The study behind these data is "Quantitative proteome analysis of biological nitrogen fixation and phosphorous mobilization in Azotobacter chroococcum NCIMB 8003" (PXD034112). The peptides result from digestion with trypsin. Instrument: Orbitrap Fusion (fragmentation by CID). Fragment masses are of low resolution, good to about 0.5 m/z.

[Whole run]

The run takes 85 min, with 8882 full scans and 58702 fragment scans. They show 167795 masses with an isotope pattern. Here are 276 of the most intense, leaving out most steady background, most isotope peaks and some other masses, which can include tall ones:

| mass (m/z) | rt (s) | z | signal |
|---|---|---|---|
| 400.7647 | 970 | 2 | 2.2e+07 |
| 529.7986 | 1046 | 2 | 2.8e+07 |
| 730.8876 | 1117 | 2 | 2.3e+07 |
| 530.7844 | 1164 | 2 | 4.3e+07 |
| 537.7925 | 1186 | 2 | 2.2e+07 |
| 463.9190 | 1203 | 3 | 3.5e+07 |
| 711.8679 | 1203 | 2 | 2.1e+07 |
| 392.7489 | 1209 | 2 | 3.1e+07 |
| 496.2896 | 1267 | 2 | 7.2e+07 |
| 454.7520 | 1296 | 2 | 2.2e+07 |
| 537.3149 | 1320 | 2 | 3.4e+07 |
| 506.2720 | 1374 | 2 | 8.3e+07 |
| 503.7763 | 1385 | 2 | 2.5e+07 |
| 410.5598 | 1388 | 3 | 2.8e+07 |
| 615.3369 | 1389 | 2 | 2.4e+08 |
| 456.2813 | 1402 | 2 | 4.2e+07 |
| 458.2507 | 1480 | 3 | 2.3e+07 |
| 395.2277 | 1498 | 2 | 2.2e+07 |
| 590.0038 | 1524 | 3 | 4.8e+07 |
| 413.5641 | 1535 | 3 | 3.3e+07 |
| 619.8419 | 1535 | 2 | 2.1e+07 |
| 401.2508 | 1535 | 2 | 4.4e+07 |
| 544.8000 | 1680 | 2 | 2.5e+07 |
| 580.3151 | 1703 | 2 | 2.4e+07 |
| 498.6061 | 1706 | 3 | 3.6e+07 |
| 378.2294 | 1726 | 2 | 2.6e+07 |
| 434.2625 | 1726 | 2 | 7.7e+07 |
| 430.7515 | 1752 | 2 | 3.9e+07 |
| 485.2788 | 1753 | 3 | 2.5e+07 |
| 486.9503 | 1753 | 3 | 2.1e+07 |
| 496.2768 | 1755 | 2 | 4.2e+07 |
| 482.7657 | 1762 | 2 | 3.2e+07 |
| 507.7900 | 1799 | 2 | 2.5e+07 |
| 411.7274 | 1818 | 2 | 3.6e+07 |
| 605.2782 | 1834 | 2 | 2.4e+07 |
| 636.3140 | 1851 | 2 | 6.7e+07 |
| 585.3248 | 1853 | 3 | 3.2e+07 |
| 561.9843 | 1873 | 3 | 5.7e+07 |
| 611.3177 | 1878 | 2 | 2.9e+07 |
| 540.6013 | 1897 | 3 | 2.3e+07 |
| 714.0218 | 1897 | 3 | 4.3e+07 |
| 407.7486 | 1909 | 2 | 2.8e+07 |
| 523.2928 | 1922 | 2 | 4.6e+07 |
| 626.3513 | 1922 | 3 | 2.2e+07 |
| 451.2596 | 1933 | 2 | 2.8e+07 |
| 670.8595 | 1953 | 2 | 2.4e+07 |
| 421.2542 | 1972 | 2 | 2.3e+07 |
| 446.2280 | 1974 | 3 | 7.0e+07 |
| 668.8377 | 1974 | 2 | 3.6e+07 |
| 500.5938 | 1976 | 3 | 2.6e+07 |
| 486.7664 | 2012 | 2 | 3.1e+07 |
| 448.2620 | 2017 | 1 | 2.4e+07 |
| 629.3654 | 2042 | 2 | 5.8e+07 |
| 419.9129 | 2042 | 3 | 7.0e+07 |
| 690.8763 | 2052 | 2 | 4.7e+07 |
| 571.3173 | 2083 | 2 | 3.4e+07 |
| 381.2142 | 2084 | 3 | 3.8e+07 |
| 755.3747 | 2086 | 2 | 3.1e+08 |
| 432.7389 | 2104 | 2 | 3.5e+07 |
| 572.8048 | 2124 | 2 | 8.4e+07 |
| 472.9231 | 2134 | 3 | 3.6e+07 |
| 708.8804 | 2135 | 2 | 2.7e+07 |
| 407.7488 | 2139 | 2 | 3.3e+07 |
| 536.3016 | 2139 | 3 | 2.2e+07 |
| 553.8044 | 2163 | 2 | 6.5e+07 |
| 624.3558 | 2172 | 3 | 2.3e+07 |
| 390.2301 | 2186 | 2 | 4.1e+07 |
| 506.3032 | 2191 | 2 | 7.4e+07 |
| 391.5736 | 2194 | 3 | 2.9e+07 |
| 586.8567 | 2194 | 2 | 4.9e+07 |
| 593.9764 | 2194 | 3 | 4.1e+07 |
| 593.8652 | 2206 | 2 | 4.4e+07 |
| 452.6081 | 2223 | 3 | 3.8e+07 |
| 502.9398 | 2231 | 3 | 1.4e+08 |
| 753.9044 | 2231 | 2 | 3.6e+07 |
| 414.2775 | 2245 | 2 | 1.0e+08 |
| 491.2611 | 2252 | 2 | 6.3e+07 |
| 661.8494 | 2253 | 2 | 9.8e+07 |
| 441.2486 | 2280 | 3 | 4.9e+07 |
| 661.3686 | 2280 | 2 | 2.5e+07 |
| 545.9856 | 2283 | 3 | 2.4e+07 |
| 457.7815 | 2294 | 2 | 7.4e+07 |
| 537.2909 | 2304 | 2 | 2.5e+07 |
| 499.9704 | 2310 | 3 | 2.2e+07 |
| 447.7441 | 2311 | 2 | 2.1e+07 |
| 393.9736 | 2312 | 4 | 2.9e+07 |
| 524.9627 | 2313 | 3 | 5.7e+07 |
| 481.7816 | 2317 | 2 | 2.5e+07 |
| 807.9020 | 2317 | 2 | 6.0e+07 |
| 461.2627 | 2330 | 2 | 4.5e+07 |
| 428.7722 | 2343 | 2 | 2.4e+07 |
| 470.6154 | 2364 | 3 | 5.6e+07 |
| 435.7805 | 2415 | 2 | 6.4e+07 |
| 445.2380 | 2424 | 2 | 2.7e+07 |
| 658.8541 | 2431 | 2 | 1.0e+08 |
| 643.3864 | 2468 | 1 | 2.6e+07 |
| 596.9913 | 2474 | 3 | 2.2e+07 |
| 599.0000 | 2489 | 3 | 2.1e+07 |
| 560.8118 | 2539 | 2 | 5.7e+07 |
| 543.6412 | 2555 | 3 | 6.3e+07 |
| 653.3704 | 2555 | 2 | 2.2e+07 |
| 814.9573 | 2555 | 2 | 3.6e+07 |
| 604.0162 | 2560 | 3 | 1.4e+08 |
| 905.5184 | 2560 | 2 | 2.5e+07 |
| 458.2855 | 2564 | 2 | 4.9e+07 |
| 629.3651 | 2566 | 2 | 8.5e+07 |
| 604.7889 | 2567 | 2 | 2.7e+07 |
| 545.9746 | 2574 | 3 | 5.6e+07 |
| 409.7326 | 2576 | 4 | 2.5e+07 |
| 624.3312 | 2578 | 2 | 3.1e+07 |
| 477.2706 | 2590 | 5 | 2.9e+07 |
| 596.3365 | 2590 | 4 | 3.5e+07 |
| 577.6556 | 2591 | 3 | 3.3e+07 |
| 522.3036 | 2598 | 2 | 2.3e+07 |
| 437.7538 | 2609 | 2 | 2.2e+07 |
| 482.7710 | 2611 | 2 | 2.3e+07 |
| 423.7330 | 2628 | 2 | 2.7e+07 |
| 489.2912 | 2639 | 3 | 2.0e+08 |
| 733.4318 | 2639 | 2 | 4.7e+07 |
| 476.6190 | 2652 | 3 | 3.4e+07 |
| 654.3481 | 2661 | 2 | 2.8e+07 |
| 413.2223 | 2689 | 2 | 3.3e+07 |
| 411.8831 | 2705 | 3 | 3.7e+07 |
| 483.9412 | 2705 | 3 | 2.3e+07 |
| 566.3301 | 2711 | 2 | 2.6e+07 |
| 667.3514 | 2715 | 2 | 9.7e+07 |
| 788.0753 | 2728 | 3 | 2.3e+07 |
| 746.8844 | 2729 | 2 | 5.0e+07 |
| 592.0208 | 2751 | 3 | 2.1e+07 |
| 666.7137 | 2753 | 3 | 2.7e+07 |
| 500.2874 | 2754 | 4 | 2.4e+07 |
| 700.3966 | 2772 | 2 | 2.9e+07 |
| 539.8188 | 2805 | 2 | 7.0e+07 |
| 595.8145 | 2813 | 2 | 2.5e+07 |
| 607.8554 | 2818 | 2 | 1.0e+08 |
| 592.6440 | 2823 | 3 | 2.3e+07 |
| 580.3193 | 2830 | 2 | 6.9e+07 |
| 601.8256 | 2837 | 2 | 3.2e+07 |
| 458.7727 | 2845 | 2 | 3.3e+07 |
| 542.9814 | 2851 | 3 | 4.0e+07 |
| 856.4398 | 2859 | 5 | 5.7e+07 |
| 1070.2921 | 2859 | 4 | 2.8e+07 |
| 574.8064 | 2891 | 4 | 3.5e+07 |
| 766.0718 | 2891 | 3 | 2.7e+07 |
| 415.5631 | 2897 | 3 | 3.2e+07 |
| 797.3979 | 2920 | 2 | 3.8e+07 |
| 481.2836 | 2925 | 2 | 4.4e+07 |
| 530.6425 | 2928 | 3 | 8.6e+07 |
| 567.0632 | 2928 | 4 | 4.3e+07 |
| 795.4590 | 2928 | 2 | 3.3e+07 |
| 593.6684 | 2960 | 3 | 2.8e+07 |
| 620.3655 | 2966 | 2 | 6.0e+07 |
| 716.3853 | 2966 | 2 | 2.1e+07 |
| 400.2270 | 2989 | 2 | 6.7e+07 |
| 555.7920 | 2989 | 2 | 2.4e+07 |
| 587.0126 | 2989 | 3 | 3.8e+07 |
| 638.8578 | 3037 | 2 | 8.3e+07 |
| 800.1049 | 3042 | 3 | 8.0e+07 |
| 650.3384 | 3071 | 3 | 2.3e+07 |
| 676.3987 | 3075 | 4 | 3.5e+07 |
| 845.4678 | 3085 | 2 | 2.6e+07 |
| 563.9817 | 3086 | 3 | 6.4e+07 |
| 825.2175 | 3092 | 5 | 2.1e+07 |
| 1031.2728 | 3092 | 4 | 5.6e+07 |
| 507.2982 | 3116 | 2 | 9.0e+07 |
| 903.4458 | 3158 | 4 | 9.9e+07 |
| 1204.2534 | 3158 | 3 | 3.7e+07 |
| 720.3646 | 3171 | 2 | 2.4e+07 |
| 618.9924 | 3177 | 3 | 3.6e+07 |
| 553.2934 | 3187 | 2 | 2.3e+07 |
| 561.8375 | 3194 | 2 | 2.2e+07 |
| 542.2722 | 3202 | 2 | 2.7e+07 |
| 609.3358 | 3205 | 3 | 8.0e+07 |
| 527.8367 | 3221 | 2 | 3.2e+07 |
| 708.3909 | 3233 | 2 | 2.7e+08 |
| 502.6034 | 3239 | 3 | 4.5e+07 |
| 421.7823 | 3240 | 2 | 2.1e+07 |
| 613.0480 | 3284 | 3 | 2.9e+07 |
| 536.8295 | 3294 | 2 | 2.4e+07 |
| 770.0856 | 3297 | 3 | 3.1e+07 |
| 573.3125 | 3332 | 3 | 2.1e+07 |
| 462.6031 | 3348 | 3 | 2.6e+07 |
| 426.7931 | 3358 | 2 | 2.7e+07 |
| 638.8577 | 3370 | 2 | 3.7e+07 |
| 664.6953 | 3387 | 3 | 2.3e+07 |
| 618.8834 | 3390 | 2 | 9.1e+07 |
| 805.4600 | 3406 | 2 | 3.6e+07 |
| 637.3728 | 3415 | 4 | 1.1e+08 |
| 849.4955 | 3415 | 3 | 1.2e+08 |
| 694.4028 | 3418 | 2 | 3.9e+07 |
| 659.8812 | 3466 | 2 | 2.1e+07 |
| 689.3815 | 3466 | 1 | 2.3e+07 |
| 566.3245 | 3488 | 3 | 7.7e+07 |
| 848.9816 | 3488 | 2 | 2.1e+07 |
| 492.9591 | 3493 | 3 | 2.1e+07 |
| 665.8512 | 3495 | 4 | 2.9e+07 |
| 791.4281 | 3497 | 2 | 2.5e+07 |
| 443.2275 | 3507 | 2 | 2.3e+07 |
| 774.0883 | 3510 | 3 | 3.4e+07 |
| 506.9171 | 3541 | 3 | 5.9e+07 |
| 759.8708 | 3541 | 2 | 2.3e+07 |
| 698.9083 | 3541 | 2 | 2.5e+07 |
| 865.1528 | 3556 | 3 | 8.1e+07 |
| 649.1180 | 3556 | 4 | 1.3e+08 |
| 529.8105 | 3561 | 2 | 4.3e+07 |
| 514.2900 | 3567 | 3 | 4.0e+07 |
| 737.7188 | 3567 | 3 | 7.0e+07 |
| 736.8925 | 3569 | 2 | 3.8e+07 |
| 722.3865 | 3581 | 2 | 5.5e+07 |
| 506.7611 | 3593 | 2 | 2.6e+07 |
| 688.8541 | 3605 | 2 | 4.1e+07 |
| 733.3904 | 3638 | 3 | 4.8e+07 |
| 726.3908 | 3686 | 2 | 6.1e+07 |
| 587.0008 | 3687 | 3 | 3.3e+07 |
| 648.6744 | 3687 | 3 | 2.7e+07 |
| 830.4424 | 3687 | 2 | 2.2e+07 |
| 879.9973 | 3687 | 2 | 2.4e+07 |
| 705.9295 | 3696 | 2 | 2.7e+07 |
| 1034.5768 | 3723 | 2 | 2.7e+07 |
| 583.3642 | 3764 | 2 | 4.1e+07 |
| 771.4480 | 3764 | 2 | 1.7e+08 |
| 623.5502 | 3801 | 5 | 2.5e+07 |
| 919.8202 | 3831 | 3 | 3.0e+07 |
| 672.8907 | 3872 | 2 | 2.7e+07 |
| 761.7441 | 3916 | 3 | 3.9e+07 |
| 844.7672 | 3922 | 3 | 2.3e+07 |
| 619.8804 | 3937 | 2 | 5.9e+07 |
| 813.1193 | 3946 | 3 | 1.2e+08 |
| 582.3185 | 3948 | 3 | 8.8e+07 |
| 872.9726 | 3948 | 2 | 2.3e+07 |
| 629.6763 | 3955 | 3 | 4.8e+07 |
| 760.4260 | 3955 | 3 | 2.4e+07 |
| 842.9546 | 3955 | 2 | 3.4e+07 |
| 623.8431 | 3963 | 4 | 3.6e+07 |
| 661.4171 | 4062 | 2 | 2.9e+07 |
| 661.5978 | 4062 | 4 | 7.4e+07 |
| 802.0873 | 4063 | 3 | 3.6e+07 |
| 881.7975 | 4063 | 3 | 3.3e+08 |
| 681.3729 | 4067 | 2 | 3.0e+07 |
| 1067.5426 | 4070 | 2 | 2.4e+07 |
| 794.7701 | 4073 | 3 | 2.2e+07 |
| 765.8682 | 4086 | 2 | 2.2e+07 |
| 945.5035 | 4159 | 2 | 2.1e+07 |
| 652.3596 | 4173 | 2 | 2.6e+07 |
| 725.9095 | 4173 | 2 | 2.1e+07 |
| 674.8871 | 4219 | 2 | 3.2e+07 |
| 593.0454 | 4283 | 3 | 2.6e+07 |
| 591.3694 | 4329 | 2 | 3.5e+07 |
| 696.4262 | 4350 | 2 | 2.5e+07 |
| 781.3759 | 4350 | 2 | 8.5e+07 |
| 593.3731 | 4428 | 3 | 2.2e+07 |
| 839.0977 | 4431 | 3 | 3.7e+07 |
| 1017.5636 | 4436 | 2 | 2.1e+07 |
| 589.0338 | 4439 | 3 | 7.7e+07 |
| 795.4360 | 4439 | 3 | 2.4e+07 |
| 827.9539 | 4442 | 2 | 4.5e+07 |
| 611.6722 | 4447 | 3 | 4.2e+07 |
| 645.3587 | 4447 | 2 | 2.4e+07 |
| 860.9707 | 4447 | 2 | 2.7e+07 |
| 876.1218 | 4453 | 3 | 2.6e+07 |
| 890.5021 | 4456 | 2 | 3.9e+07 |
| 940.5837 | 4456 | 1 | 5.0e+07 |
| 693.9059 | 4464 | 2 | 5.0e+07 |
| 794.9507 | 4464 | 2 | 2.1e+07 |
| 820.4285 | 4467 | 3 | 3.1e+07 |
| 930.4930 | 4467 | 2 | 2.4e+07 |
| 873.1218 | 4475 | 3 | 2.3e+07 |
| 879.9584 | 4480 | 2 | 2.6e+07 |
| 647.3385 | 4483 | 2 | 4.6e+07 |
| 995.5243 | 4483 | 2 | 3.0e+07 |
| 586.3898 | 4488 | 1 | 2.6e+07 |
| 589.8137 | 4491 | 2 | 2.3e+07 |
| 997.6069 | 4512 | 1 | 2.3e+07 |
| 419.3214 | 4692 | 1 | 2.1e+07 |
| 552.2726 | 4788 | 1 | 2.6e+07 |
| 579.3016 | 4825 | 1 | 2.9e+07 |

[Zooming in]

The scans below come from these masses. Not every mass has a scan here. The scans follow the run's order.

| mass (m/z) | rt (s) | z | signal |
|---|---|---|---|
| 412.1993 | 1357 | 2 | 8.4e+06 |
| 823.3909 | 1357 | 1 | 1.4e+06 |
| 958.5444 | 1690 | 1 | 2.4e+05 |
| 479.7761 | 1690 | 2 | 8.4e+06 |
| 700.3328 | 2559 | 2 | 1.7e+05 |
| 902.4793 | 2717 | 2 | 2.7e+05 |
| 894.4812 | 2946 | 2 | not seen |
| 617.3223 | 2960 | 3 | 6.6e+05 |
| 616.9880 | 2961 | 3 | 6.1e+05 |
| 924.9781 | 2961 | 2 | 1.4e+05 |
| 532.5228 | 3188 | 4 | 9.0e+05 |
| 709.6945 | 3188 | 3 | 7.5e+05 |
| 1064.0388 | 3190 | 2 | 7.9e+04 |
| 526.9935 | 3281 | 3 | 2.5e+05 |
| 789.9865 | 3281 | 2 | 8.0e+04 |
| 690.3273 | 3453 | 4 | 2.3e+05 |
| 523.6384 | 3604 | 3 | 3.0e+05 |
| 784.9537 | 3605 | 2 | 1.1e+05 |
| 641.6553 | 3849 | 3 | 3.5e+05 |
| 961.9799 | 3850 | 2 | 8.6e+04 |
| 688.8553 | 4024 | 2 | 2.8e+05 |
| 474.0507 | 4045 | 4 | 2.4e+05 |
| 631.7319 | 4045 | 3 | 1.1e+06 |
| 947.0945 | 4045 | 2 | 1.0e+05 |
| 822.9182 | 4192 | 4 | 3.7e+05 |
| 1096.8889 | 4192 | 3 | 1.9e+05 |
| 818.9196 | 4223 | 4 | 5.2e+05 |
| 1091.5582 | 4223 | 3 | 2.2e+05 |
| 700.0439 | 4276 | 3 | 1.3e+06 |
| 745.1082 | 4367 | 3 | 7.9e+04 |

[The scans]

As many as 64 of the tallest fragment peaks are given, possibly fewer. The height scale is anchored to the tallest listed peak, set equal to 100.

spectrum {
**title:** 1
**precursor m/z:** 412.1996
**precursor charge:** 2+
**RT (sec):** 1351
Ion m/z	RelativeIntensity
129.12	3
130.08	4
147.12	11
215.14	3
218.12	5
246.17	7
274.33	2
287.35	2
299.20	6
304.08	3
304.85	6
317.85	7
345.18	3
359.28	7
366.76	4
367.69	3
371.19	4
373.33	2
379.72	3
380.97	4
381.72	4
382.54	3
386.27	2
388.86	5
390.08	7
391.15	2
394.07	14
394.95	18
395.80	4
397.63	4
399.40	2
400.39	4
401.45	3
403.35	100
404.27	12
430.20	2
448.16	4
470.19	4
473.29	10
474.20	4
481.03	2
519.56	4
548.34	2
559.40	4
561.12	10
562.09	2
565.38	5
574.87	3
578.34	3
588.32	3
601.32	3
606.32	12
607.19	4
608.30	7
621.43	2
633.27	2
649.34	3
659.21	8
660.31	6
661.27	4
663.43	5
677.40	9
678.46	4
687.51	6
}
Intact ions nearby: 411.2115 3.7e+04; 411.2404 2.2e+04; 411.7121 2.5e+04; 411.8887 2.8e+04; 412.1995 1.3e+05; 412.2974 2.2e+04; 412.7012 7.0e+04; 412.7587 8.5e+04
Suggested sequence: C(cam)GSC(cam)LVK (99%)
Explained peaks: y1-H2O 129.12; y1-NH3 130.08; y1 147.12; b2 218.12; y2 246.17; y3 359.28; precursor-H2O++ 403.35; y5-H2O 588.32; y5 606.32; y5 13C 607.19; b6-H2O 659.21; y6 663.43; b6 677.40; b6 13C 678.46

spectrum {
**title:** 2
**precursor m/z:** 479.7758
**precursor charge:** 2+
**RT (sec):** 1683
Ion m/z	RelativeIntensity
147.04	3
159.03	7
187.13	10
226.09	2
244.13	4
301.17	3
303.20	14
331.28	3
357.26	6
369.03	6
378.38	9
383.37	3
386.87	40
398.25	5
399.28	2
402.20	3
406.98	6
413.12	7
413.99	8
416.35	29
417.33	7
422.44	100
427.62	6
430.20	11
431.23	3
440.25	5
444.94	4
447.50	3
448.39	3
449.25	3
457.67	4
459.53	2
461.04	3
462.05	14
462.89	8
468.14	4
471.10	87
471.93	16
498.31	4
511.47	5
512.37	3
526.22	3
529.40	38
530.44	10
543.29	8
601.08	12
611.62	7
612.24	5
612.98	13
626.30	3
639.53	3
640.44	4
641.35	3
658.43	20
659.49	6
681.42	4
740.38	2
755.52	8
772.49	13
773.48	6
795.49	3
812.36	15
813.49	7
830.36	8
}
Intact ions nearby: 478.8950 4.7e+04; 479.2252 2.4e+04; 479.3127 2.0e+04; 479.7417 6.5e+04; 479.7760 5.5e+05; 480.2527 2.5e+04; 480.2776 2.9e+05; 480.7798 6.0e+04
Suggested sequence: DANELLRK (99%)
Explained peaks: y1 147.04; a2 159.03; b2 187.13; b3 301.17; y2 303.20; y6++ 386.87; a4 402.20; b4-NH3 413.12; y3 416.35; y3 13C 417.33; y7++ 422.44; b4 430.20; b4 13C 431.23; precursor-H2O++ 471.10; b5-NH3 526.22; y4 529.40; y4 13C 530.44; b5 543.29; y5-H2O 640.44; y5 658.43; y5 13C 659.49; y6-NH3 755.52; y6 772.49; y6 13C 773.48; b7-NH3 795.49; b7 812.36; b7 13C 813.49

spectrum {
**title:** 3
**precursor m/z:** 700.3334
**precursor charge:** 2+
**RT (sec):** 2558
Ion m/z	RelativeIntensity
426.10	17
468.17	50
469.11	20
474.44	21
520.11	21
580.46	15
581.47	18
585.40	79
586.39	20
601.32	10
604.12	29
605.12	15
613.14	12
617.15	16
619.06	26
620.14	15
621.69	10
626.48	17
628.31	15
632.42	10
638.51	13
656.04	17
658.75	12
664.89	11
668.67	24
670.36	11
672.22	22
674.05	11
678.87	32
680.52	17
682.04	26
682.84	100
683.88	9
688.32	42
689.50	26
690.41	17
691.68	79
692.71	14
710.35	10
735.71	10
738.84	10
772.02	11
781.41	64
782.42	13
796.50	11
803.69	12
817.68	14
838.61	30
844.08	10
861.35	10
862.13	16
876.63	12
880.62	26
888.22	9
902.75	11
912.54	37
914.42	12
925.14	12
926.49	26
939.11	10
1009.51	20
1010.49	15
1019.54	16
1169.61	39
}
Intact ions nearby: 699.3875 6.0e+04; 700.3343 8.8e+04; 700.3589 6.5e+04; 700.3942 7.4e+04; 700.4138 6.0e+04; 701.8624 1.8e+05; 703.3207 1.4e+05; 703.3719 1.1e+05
Suggested sequence: TEC(cam)EVAEISYAK (99%)
Explained peaks: y4 468.17; y4 13C 469.11; b4 520.11; y5 581.47; y10++ 585.40; b5-H2O 601.32; b5 619.06; b6-H2O 672.22; precursor-H2O++ 691.68; y6 710.35; y7 781.41; y7 13C 782.42; y8 880.62; b8-H2O 914.42; y9 1009.51; y9 13C 1010.49; b9 1019.54; y10 1169.61

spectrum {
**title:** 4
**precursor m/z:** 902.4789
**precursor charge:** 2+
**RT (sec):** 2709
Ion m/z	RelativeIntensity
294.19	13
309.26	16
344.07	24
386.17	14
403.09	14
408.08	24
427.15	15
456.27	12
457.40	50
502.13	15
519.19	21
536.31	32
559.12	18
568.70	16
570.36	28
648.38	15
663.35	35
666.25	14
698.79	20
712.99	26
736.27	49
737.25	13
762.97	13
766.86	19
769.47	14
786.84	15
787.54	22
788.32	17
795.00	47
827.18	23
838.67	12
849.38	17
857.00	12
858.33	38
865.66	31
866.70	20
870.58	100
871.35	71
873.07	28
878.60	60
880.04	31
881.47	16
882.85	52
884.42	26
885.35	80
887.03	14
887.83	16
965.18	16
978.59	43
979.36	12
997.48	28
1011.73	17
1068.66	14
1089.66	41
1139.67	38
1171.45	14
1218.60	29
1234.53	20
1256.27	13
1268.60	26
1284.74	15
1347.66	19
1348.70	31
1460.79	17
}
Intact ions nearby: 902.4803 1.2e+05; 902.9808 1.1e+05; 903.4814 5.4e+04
Suggested sequence: TNKIIQQIEAEQM(ox)NK (50%); TNKIIQQLEAEQM(ox)NK (50%)
Leucine and isoleucine cannot be told apart here.
Explained peaks (top candidate): b3 344.07; y3 408.08; b4 457.40; y4-NH3 519.19; y4 536.31; b5 570.36; y5-NH3 648.38; y6 736.27; y6 13C 737.25; y13++ 795.00; y7 865.66; y7 13C 866.70; y8 978.59; b9 1068.66; b10 1139.67; y10 1234.53; b11 1268.60; y11 1347.66; y12 1460.79

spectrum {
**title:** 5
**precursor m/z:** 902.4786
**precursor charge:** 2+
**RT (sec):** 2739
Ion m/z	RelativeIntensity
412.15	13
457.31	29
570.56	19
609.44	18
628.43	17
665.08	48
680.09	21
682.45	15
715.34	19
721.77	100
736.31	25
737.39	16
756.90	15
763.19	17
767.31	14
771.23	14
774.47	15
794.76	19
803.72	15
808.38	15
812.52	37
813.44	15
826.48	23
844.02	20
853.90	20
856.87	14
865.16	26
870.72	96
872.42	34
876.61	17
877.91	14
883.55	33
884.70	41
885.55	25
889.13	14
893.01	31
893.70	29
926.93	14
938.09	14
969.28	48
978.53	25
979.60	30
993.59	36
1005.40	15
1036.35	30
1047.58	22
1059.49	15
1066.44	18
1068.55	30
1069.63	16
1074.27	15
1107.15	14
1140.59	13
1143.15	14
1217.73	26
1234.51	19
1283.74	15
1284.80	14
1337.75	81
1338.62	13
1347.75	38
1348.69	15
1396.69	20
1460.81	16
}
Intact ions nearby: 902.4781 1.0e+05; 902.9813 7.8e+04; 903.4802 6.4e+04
Suggested sequence: TNKIIQQIEAEQM(ox)NK (50%); TNKIIQQLEAEQM(ox)NK (50%)
Leucine and isoleucine cannot be told apart here.
Explained peaks (top candidate): b4 457.31; b5 or b10++ 570.56; y5 665.08; y6 736.31; b7-H2O 808.38; b7 826.48; precursor-H2O++ 893.01; y8 978.53; b9 1068.55; b9 13C 1069.63; y10 1234.51; y11 1347.75; y11 13C 1348.69; b12 1396.69; y12 1460.81

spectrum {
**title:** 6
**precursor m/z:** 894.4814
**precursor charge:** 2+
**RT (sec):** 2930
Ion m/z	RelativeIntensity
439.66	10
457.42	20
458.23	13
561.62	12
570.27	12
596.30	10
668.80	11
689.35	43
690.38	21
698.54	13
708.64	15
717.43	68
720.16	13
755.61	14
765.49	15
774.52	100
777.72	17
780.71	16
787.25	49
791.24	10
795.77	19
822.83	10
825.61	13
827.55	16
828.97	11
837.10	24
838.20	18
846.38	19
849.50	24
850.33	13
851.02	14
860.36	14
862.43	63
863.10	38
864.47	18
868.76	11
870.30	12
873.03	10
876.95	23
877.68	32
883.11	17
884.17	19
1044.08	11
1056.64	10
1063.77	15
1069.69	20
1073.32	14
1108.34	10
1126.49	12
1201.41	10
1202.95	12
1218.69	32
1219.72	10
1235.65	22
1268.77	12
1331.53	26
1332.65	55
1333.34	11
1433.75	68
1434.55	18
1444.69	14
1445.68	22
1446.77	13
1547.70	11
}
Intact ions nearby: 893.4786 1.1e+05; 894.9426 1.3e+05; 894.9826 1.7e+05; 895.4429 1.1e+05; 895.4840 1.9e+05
Suggested sequence: TNKIIQQIEAEQMNK (50%); TNKIIQQLEAEQMNK (50%)
Leucine and isoleucine cannot be told apart here.
Explained peaks (top candidate): b4 457.42; b5 570.27; b6 698.54; y13++ 787.25; y7 849.50; y7 13C 850.33; y10 1218.69; y10 13C 1219.72; b11 1268.77; y12 1444.69

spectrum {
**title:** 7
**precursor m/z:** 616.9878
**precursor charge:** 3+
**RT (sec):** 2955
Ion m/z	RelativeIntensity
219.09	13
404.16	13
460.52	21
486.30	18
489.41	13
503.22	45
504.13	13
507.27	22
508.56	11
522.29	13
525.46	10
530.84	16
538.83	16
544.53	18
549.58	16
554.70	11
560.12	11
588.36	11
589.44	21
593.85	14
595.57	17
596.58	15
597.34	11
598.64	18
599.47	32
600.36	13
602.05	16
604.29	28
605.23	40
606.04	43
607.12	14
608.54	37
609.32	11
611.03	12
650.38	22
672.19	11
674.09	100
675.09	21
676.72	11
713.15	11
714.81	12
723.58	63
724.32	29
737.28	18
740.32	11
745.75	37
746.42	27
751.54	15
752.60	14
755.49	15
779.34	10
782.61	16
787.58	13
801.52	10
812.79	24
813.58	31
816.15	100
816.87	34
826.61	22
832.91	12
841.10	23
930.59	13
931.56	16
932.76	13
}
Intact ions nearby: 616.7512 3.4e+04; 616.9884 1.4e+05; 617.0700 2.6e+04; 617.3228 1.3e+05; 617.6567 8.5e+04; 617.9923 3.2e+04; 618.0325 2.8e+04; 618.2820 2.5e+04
Suggested sequence: AFGQVIKEGPAEDFANR (90%); AFGQVLKEGPAEDFANR (10%)
Leucine and isoleucine cannot be told apart here.
Explained peaks (top candidate): b2 219.09; b4 404.16; y8++ 460.52; b5 503.22; b5 13C 504.13; y4 507.27; y5-H2O 604.29; b12-H2O++ or y5-NH3 605.23; b13++ 672.19; y12++ 674.09; y13++ 723.58; b14++ 745.75; y14++ 787.58; y15++ 816.15; b9 930.59

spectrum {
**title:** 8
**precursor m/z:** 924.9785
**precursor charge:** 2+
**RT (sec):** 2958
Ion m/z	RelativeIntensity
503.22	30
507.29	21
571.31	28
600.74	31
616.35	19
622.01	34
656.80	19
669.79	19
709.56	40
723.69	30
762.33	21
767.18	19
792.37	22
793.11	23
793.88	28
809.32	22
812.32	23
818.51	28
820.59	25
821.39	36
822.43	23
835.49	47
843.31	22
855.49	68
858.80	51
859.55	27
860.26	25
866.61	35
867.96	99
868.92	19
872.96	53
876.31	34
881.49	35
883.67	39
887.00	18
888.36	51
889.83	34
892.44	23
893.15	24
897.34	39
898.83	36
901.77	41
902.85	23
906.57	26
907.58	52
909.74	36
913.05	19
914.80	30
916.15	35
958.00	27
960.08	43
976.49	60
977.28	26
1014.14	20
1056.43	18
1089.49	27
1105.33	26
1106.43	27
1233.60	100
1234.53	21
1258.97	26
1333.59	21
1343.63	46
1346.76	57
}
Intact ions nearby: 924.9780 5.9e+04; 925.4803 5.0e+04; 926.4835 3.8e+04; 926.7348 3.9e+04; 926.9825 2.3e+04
Same neutral mass as scan 7, at another charge and at about the same time. The peaks in common include that scan's b5, y4 and y13++.
Suggested sequence: AFGQVIKEGPAEDFANR (90%); AFGQVLKEGPAEDFANR (10%)
Leucine and isoleucine cannot be told apart here.
Explained peaks (top candidate): b5 503.22; y4 507.29; b6 616.35; y13++ 723.69; b8-H2O 855.49; y16++ 889.83; precursor-H2O++ 916.15; y9 976.49; y10 1105.33; y11 1233.60; y11 13C 1234.53; y12 1346.76

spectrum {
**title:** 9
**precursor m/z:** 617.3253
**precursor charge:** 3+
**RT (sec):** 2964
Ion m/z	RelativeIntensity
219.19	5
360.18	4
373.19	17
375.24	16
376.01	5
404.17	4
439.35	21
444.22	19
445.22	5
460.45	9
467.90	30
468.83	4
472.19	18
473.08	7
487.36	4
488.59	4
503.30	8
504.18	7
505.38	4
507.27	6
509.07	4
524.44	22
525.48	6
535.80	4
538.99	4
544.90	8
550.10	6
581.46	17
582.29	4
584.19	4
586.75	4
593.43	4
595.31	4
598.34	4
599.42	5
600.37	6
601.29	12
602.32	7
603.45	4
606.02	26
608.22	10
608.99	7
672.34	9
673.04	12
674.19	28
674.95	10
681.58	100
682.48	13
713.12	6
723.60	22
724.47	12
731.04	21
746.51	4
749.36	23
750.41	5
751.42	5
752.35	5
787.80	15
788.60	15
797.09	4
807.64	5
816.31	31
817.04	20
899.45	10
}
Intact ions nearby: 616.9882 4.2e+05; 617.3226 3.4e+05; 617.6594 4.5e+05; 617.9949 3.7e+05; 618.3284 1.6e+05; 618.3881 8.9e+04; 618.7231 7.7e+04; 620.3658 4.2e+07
Suggested sequence: AFGQVIKEGPAEDFANR with an M+1 precursor (95%)
Explained peaks: b2 219.19; y3 360.18; b4 404.17; y8++ 460.45; b5 503.30; y4 507.27; b6-H2O 598.34; y12++ 674.19; y13++ 723.60; y14++ 787.80; y15++ 816.31

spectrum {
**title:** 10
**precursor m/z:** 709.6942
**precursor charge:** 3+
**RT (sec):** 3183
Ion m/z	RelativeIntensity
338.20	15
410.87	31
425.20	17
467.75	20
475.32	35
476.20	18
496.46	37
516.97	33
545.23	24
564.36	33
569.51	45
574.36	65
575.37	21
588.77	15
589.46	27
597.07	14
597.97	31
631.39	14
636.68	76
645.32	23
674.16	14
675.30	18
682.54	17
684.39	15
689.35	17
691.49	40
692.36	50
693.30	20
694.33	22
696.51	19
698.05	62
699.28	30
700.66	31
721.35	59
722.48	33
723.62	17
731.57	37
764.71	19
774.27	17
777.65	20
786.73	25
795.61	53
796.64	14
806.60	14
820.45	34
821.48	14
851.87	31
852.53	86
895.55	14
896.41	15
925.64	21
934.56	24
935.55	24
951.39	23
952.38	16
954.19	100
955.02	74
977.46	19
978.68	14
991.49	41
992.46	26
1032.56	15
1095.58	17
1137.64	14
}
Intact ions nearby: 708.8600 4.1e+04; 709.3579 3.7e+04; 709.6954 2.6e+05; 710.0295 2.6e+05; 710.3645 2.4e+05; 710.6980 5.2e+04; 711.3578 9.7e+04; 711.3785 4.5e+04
Suggested sequence: GYGFIQRESGPDVFVHYR (99%)
Explained peaks: y2 338.20; y6++ 410.87; b4 425.20; y3 475.32; y8++ 516.97; y9++ 545.23; y4 574.36; y4 13C 575.37; y10++ 588.77; b11++ 597.07; y16+++ 636.68; y5 721.35; y5 13C 722.48; y12++ 731.57; b14++ 777.65; y13++ 795.61; y6 820.45; y6 13C 821.48; y14++ 851.87; b16++ 895.55; y15++ 925.64; b8-NH3 934.56; b8 951.39; b8 13C 952.38; y16++ 954.19; b17++ 977.46; y8 1032.56; b10 1095.58

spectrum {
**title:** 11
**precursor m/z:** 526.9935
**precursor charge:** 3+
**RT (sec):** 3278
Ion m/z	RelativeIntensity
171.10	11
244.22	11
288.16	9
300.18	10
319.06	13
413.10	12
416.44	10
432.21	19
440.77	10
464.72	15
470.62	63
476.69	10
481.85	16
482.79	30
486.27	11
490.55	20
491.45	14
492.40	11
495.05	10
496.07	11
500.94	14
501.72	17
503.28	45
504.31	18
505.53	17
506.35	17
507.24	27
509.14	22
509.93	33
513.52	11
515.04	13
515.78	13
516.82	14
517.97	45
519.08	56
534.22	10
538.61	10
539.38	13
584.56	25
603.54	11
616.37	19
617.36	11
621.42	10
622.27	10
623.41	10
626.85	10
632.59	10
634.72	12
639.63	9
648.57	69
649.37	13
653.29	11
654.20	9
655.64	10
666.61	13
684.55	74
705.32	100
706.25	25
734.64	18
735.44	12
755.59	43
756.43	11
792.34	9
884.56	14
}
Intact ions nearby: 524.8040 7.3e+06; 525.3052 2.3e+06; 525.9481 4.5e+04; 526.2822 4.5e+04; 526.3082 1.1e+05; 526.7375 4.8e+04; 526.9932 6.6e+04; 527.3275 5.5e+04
Suggested sequence: GILQRPLGGALSQLR (90%)
Explained peaks: b2 171.10; y2 288.16; y3 416.44; y13+++ 470.62; y4-NH3 486.27; y4 503.28; y4 13C 504.31; y10++ 506.35; y11++ 584.56; y5 616.37; y12++ 648.57; y13++ 705.32

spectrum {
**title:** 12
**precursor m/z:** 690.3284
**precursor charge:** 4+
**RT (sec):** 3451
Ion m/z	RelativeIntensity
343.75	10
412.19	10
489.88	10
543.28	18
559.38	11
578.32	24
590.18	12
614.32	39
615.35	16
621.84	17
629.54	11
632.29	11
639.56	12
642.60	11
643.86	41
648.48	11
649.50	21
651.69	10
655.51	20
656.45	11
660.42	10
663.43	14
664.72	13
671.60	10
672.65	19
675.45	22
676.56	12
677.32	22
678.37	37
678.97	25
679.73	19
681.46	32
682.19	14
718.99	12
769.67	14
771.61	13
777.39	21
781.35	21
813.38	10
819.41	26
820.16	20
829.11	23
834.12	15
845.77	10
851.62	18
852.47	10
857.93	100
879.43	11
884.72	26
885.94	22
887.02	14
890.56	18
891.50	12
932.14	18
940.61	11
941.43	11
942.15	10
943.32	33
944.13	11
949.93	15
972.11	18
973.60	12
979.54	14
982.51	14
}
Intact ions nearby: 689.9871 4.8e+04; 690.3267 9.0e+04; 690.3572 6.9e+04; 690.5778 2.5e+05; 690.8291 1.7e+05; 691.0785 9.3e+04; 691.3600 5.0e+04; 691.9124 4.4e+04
Suggested sequence: STDDGEAHVDNHAFGLLTTYAMGAHK (99%)
Explained peaks: y4 412.19; y5 543.28; y6 614.32; y6 13C 615.35; b13++ 675.45; y7 or b15++ 777.39; b8 813.38; b16++ 834.12; b17++ 890.56; y18++ 973.60; y9 979.54

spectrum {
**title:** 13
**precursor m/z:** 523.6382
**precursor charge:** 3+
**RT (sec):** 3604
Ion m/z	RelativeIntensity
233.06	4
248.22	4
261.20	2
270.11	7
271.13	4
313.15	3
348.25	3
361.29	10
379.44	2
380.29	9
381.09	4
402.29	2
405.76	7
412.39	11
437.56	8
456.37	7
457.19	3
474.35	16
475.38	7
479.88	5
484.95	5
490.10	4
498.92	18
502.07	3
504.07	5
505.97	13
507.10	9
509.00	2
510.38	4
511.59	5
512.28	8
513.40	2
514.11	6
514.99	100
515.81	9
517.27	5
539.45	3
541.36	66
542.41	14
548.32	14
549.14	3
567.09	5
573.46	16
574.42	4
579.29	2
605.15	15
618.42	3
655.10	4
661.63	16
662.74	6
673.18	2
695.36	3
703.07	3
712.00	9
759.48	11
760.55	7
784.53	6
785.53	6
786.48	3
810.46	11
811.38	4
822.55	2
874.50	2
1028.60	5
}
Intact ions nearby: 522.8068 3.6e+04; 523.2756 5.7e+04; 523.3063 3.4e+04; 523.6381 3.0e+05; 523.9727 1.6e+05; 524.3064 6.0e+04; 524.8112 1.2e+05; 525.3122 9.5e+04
Suggested sequence: RGVVEPGDWVILTK (99%)
Explained peaks: y2 248.22; b3 313.15; b7++ 348.25; y3 361.29; y6++ 380.29; b8++ 405.76; b4 412.39; y7++ 437.56; y4-H2O 456.37; y4 474.35; y4 13C 475.38; b9++ 498.92; y9-H2O++ 505.97; y9++ 514.99; b5 541.36; b5 13C 542.41; b10++ 548.32; y5 573.46; y5 13C 574.42; b11++ 605.15; b12++ 661.63; b7 695.36; b13++ 712.00; y6 759.48; y6 13C 760.55; b8 810.46; b8 13C 811.38; y7 874.50; y9 1028.60

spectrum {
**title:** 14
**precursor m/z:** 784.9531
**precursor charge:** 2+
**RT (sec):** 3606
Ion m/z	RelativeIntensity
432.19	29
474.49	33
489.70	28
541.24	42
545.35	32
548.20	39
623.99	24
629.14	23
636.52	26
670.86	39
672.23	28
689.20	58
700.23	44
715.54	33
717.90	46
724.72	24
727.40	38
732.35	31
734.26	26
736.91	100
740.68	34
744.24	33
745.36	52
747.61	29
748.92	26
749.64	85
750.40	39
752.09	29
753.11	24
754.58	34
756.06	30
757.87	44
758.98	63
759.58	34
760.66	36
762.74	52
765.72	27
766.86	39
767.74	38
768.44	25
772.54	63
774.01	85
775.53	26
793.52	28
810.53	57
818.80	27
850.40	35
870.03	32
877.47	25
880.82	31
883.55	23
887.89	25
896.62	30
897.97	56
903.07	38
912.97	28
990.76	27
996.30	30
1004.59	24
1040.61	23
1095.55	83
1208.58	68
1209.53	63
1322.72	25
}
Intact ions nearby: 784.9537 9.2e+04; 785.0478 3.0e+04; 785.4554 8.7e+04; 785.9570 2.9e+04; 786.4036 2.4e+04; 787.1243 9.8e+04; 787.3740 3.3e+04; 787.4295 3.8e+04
Same neutral mass as scan 13, in a different charge state and at about the same time. Shared peaks include scan 13's b5, b8, y4 and y6.
Suggested sequence: RGVVEPGDWVILTK (90%)
Explained peaks: y4 474.49; b5 541.24; y11++ 629.14; y6 759.58; b8 810.53; b9 996.30; b10 1095.55; b11 1208.58; b11 13C 1209.53

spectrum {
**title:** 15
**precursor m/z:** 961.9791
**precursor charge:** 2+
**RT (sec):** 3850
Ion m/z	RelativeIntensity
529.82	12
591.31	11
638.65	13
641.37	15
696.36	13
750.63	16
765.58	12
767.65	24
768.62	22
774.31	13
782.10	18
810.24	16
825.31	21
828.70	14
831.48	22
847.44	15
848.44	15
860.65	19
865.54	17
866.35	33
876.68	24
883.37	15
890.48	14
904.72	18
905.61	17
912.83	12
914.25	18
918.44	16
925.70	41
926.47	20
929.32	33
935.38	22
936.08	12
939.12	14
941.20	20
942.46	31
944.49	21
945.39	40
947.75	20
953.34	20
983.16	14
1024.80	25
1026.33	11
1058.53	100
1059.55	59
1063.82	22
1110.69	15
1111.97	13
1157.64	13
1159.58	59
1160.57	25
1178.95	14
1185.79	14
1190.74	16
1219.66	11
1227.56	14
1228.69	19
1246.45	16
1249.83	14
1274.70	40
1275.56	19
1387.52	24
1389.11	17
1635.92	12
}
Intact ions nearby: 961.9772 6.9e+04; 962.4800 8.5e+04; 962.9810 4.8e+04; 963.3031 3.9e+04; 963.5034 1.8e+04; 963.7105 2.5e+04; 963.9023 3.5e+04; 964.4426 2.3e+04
Suggested sequence: GMVTFLDTPGHAAFTAMR (99%)
Explained peaks: y10++ 529.82; y6 696.36; b8-H2O 847.44; b8 865.54; b9-H2O or y9-NH3 944.49; y10 1058.53; y10 13C 1059.55; y11 1159.58; y11 13C 1160.57; b12 1227.56; y12 1274.70; y12 13C 1275.56; y13 1387.52; y15 1635.92

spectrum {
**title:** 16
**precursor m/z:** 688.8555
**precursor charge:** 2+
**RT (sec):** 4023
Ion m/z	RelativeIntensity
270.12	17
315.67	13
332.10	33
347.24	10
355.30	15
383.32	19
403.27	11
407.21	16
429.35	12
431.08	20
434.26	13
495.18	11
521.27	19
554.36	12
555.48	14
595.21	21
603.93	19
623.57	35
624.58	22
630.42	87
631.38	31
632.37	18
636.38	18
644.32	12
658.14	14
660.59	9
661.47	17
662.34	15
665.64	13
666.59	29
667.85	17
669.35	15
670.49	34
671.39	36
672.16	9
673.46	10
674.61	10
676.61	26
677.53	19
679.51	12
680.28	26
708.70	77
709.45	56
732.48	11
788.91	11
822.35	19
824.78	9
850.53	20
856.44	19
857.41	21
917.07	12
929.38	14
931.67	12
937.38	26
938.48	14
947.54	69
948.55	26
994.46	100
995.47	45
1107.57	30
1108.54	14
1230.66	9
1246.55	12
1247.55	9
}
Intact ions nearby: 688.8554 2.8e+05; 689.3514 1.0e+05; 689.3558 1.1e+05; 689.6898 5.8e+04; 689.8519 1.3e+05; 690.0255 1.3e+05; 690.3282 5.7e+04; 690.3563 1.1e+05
Suggested sequence: LGVLGDWDNPYK (99%)
Explained peaks: b3 270.12; a4 355.30; b4 383.32; y3 407.21; y4 521.27; y9++ 554.36; y10++ 603.93; y5 636.38; y6 822.35; b8 856.44; y7 937.38; y7 13C 938.48; y8 994.46; y8 13C 995.47; y9 1107.57; y9 13C 1108.54; b11 1230.66; y11-NH3 1246.55; y11-NH3 13C 1247.55

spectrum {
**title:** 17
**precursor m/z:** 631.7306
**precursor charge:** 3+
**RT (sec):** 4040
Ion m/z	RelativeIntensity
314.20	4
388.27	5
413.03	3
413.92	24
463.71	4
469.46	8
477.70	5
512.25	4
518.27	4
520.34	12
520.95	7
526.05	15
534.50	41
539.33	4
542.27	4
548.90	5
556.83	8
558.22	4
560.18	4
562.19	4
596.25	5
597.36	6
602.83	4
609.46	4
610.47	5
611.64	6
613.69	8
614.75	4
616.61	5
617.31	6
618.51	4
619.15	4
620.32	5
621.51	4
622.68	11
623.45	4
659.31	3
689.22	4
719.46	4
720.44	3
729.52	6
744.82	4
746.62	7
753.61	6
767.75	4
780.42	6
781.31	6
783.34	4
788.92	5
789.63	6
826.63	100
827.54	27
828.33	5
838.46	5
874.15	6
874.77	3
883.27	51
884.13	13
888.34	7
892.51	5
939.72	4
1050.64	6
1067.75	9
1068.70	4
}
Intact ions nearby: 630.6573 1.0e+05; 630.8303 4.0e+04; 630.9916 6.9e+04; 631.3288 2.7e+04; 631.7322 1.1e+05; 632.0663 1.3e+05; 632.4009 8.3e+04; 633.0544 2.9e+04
Suggested sequence: KISNIRELLPVLEAVAK (99%)
Explained peaks: y4 388.27; y8++ 413.92; b9++ 534.50; y7 729.52; y8 or y15++ 826.63; y16++ 883.27; y9 939.72; b9 1067.75; b9 13C 1068.70

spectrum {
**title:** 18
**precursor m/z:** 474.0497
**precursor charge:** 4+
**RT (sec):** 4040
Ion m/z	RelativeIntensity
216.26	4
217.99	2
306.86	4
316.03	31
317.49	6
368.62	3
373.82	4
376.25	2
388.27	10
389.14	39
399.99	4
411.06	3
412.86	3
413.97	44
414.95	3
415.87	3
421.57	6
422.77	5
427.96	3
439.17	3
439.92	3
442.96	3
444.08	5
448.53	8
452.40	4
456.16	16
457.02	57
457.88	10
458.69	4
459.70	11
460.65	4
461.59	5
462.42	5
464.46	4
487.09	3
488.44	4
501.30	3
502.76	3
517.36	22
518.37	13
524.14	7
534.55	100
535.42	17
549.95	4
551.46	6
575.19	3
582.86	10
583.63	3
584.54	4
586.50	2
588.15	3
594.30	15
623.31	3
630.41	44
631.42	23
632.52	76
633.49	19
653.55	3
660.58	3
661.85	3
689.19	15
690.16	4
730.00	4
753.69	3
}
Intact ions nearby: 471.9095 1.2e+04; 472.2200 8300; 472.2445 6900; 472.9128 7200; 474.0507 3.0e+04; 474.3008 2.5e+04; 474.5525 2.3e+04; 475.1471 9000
Same neutral mass as scan 17, at another charge and at about the same time. Shared peaks include scan 17's b9++, y4 and y8++.
Suggested sequence: KISNIRELLPVLEAVAK (99%)
Explained peaks: y6++ 316.03; y4 388.27; b10+++ 389.14; y8++ 413.97; b12+++ 459.70; y5 517.36; b9++ 534.55; y6 630.41; y6 13C 631.42; b11++ 632.52; b12++ 689.19

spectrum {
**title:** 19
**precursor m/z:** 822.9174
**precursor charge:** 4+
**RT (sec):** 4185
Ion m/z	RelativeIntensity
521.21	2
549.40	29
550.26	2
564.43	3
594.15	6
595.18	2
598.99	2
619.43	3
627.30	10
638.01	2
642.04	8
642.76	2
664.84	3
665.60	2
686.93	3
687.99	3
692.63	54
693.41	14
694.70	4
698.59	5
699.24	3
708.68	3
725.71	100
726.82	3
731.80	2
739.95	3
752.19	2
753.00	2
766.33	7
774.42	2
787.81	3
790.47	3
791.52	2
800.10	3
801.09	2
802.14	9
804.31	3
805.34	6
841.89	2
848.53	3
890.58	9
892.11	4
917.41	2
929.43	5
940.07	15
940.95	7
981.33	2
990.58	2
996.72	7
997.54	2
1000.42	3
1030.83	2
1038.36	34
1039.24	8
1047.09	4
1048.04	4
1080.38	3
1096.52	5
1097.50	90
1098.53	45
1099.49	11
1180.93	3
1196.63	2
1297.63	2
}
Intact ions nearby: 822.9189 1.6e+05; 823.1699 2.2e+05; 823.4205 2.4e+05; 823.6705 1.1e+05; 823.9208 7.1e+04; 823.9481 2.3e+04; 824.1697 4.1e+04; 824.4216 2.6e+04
Suggested sequence: M(ox)KKTAEDYLGEPVTEAVITVPAYFNDSQR (98%)
Explained peaks: y5 619.43; b17+++ 627.30; b11++ 642.04; y6 766.33; b14++ 790.47; b16++ 890.58; y7 929.43; b17++ 940.07; b18++ 996.72; y8 1000.42; b19++ 1047.09; y9 1097.50; y9 13C 1098.53; y10 1196.63

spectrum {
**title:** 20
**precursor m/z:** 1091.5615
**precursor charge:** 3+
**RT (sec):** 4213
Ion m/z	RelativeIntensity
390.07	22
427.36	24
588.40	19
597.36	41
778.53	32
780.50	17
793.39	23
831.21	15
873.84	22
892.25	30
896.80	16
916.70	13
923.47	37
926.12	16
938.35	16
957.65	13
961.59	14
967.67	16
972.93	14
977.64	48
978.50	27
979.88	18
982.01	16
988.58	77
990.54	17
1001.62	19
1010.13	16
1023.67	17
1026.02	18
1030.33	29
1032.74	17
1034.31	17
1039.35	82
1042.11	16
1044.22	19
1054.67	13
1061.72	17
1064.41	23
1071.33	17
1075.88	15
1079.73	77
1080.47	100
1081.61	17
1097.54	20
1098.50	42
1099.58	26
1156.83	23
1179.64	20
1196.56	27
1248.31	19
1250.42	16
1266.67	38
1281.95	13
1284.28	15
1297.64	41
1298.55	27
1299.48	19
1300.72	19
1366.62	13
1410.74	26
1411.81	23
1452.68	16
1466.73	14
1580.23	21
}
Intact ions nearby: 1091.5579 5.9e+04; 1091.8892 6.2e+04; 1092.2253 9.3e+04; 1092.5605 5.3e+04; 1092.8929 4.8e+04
Compared with scan 19, this peptide measures about 15.98 Da lighter. Recurring here: that scan's y9 and y10. Shifted by that mass, divided by the ion's charge: scan 19's b18++ to 988.58, b19++ to 1039.35.
Suggested sequence: MKKTAEDYLGEPVTEAVITVPAYFNDSQR (90%)
Explained peaks: b18++ 988.58; b19++ 1039.35; b20-H2O++ 1079.73; b9 1080.47; b9 13C 1081.61; y9 1097.54; y10 1196.56; b11 1266.67; y11 1297.64; y11 13C 1298.55; y12 1410.74; y12 13C 1411.81

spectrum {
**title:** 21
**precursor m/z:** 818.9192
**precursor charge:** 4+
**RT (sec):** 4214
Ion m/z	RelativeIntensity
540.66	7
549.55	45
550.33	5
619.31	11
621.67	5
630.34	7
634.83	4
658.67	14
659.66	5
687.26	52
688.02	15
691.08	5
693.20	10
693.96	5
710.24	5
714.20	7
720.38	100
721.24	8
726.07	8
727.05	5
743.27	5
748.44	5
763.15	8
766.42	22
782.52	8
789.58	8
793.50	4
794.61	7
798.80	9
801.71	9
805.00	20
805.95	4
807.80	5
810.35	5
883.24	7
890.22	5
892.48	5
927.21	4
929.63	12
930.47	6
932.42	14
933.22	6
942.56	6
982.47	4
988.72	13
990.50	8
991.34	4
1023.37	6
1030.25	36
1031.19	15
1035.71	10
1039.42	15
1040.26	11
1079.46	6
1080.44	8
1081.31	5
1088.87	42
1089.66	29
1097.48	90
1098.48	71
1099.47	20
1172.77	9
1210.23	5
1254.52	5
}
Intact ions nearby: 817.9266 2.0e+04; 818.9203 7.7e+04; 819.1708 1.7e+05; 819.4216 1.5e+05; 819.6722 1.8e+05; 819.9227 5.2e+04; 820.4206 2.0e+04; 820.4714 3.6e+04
Same neutral mass as scan 20, in a different charge state and at about the same time. Recurring here: that scan's b18++, b19++ and y9.
Suggested sequence: MKKTAEDYLGEPVTEAVITVPAYFNDSQR (90%)
Explained peaks: y9++ 549.55; y5 619.31; b19+++ 693.20; y6-H2O 748.44; y6 766.42; y7 929.63; y7 13C 930.47; b17++ 932.42; y8-H2O 982.47; b18++ 988.72; b19-H2O++ 1030.25; b19++ 1039.42; b9 or y9-NH3 1080.44; b20++ 1088.87; y9 1097.48; y9 13C 1098.48; b22++ 1172.77

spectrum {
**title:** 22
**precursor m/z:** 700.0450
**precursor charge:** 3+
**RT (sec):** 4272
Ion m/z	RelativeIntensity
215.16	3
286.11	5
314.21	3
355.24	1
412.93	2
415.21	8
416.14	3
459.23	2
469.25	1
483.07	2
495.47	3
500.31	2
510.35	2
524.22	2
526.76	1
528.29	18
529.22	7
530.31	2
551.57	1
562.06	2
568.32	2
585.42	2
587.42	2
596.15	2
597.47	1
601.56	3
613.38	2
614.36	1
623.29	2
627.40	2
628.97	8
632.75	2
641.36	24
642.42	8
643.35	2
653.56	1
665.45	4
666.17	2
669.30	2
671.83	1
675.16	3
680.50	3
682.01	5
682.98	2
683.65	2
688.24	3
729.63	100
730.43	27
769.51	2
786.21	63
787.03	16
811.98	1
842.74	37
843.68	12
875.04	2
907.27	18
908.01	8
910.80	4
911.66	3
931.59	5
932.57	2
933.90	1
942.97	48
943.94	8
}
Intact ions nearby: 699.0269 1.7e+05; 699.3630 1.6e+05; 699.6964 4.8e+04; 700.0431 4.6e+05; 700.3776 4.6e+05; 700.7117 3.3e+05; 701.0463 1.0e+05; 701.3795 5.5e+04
Suggested sequence: DVAELIGAQVLSAGEADQRR (99%)
Explained peaks: b2 215.16; b3 286.11; b4 415.21; b4 13C 416.14; y3 459.23; a5 500.31; b5-H2O 510.35; b5 528.29; b5 13C 529.22; y11++ 601.56; a6 613.38; b6 641.36; b6 13C 642.42; y12++ 665.45; y14++ 729.63; b8 769.51; y15++ 786.21; y16++ 842.74; y17++ 907.27; y18++ 942.97

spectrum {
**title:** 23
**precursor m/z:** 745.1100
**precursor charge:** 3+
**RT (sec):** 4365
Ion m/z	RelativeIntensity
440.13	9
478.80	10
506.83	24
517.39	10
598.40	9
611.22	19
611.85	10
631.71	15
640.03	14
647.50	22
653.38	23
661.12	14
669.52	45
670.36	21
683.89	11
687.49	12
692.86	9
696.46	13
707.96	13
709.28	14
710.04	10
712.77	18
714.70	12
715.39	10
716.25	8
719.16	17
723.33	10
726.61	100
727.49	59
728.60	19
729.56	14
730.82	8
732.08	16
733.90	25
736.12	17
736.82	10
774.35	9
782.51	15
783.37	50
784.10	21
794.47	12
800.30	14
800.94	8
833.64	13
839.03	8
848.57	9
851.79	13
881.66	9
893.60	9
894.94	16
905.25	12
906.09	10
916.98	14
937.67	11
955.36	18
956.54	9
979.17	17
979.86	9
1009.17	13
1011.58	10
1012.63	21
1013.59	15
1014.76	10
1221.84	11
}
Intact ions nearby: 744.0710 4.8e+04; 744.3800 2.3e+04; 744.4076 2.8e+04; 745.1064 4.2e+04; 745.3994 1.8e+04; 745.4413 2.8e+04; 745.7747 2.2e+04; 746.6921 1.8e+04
Suggested sequence: SKQILVLPGDGIGPEIVAEAVK (90%)
Explained peaks: y5 517.39; y6-H2O 598.40; b13++ 640.03; b6 669.52; b6 13C 670.36; y15++ 726.61; b7 782.51; y16++ 783.37; y10 1012.63; y10 13C 1013.59; b12 1221.84

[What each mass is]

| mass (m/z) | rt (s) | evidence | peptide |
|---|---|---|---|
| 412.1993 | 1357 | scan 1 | C(cam)GSC(cam)LVK |
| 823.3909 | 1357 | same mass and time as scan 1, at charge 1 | C(cam)GSC(cam)LVK |
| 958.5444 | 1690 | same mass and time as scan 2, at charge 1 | DANELLRK |
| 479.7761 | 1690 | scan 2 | DANELLRK |
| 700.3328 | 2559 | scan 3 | TEC(cam)EVAEISYAK |
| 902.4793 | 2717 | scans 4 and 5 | TNKIIQQIEAEQM(ox)NK (I or L uncertain) |
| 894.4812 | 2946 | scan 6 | TNKIIQQIEAEQMNK (I or L uncertain) |
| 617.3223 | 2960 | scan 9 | AFGQVIKEGPAEDFANR with an M+1 precursor |
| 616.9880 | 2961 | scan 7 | AFGQVIKEGPAEDFANR |
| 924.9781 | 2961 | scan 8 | AFGQVIKEGPAEDFANR |
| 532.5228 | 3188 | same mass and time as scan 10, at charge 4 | GYGFIQRESGPDVFVHYR |
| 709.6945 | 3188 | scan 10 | GYGFIQRESGPDVFVHYR |
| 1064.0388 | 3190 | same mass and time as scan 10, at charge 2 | GYGFIQRESGPDVFVHYR |
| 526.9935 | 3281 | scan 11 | GILQRPLGGALSQLR |
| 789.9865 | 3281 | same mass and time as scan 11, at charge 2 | GILQRPLGGALSQLR |
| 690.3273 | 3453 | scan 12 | STDDGEAHVDNHAFGLLTTYAMGAHK |
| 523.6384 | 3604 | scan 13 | RGVVEPGDWVILTK |
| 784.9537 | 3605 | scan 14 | RGVVEPGDWVILTK |
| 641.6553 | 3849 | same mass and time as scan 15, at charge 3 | GMVTFLDTPGHAAFTAMR |
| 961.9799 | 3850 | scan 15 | GMVTFLDTPGHAAFTAMR |
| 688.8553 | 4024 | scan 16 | LGVLGDWDNPYK |
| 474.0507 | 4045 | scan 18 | KISNIRELLPVLEAVAK |
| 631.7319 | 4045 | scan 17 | KISNIRELLPVLEAVAK |
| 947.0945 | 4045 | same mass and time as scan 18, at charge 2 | KISNIRELLPVLEAVAK |
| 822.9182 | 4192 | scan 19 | M(ox)KKTAEDYLGEPVTEAVITVPAYFNDSQR |
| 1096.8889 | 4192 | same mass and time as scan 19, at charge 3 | M(ox)KKTAEDYLGEPVTEAVITVPAYFNDSQR |
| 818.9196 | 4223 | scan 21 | MKKTAEDYLGEPVTEAVITVPAYFNDSQR |
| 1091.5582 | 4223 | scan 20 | MKKTAEDYLGEPVTEAVITVPAYFNDSQR |
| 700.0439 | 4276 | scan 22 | DVAELIGAQVLSAGEADQRR |
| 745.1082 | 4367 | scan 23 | SKQILVLPGDGIGPEIVAEAVK |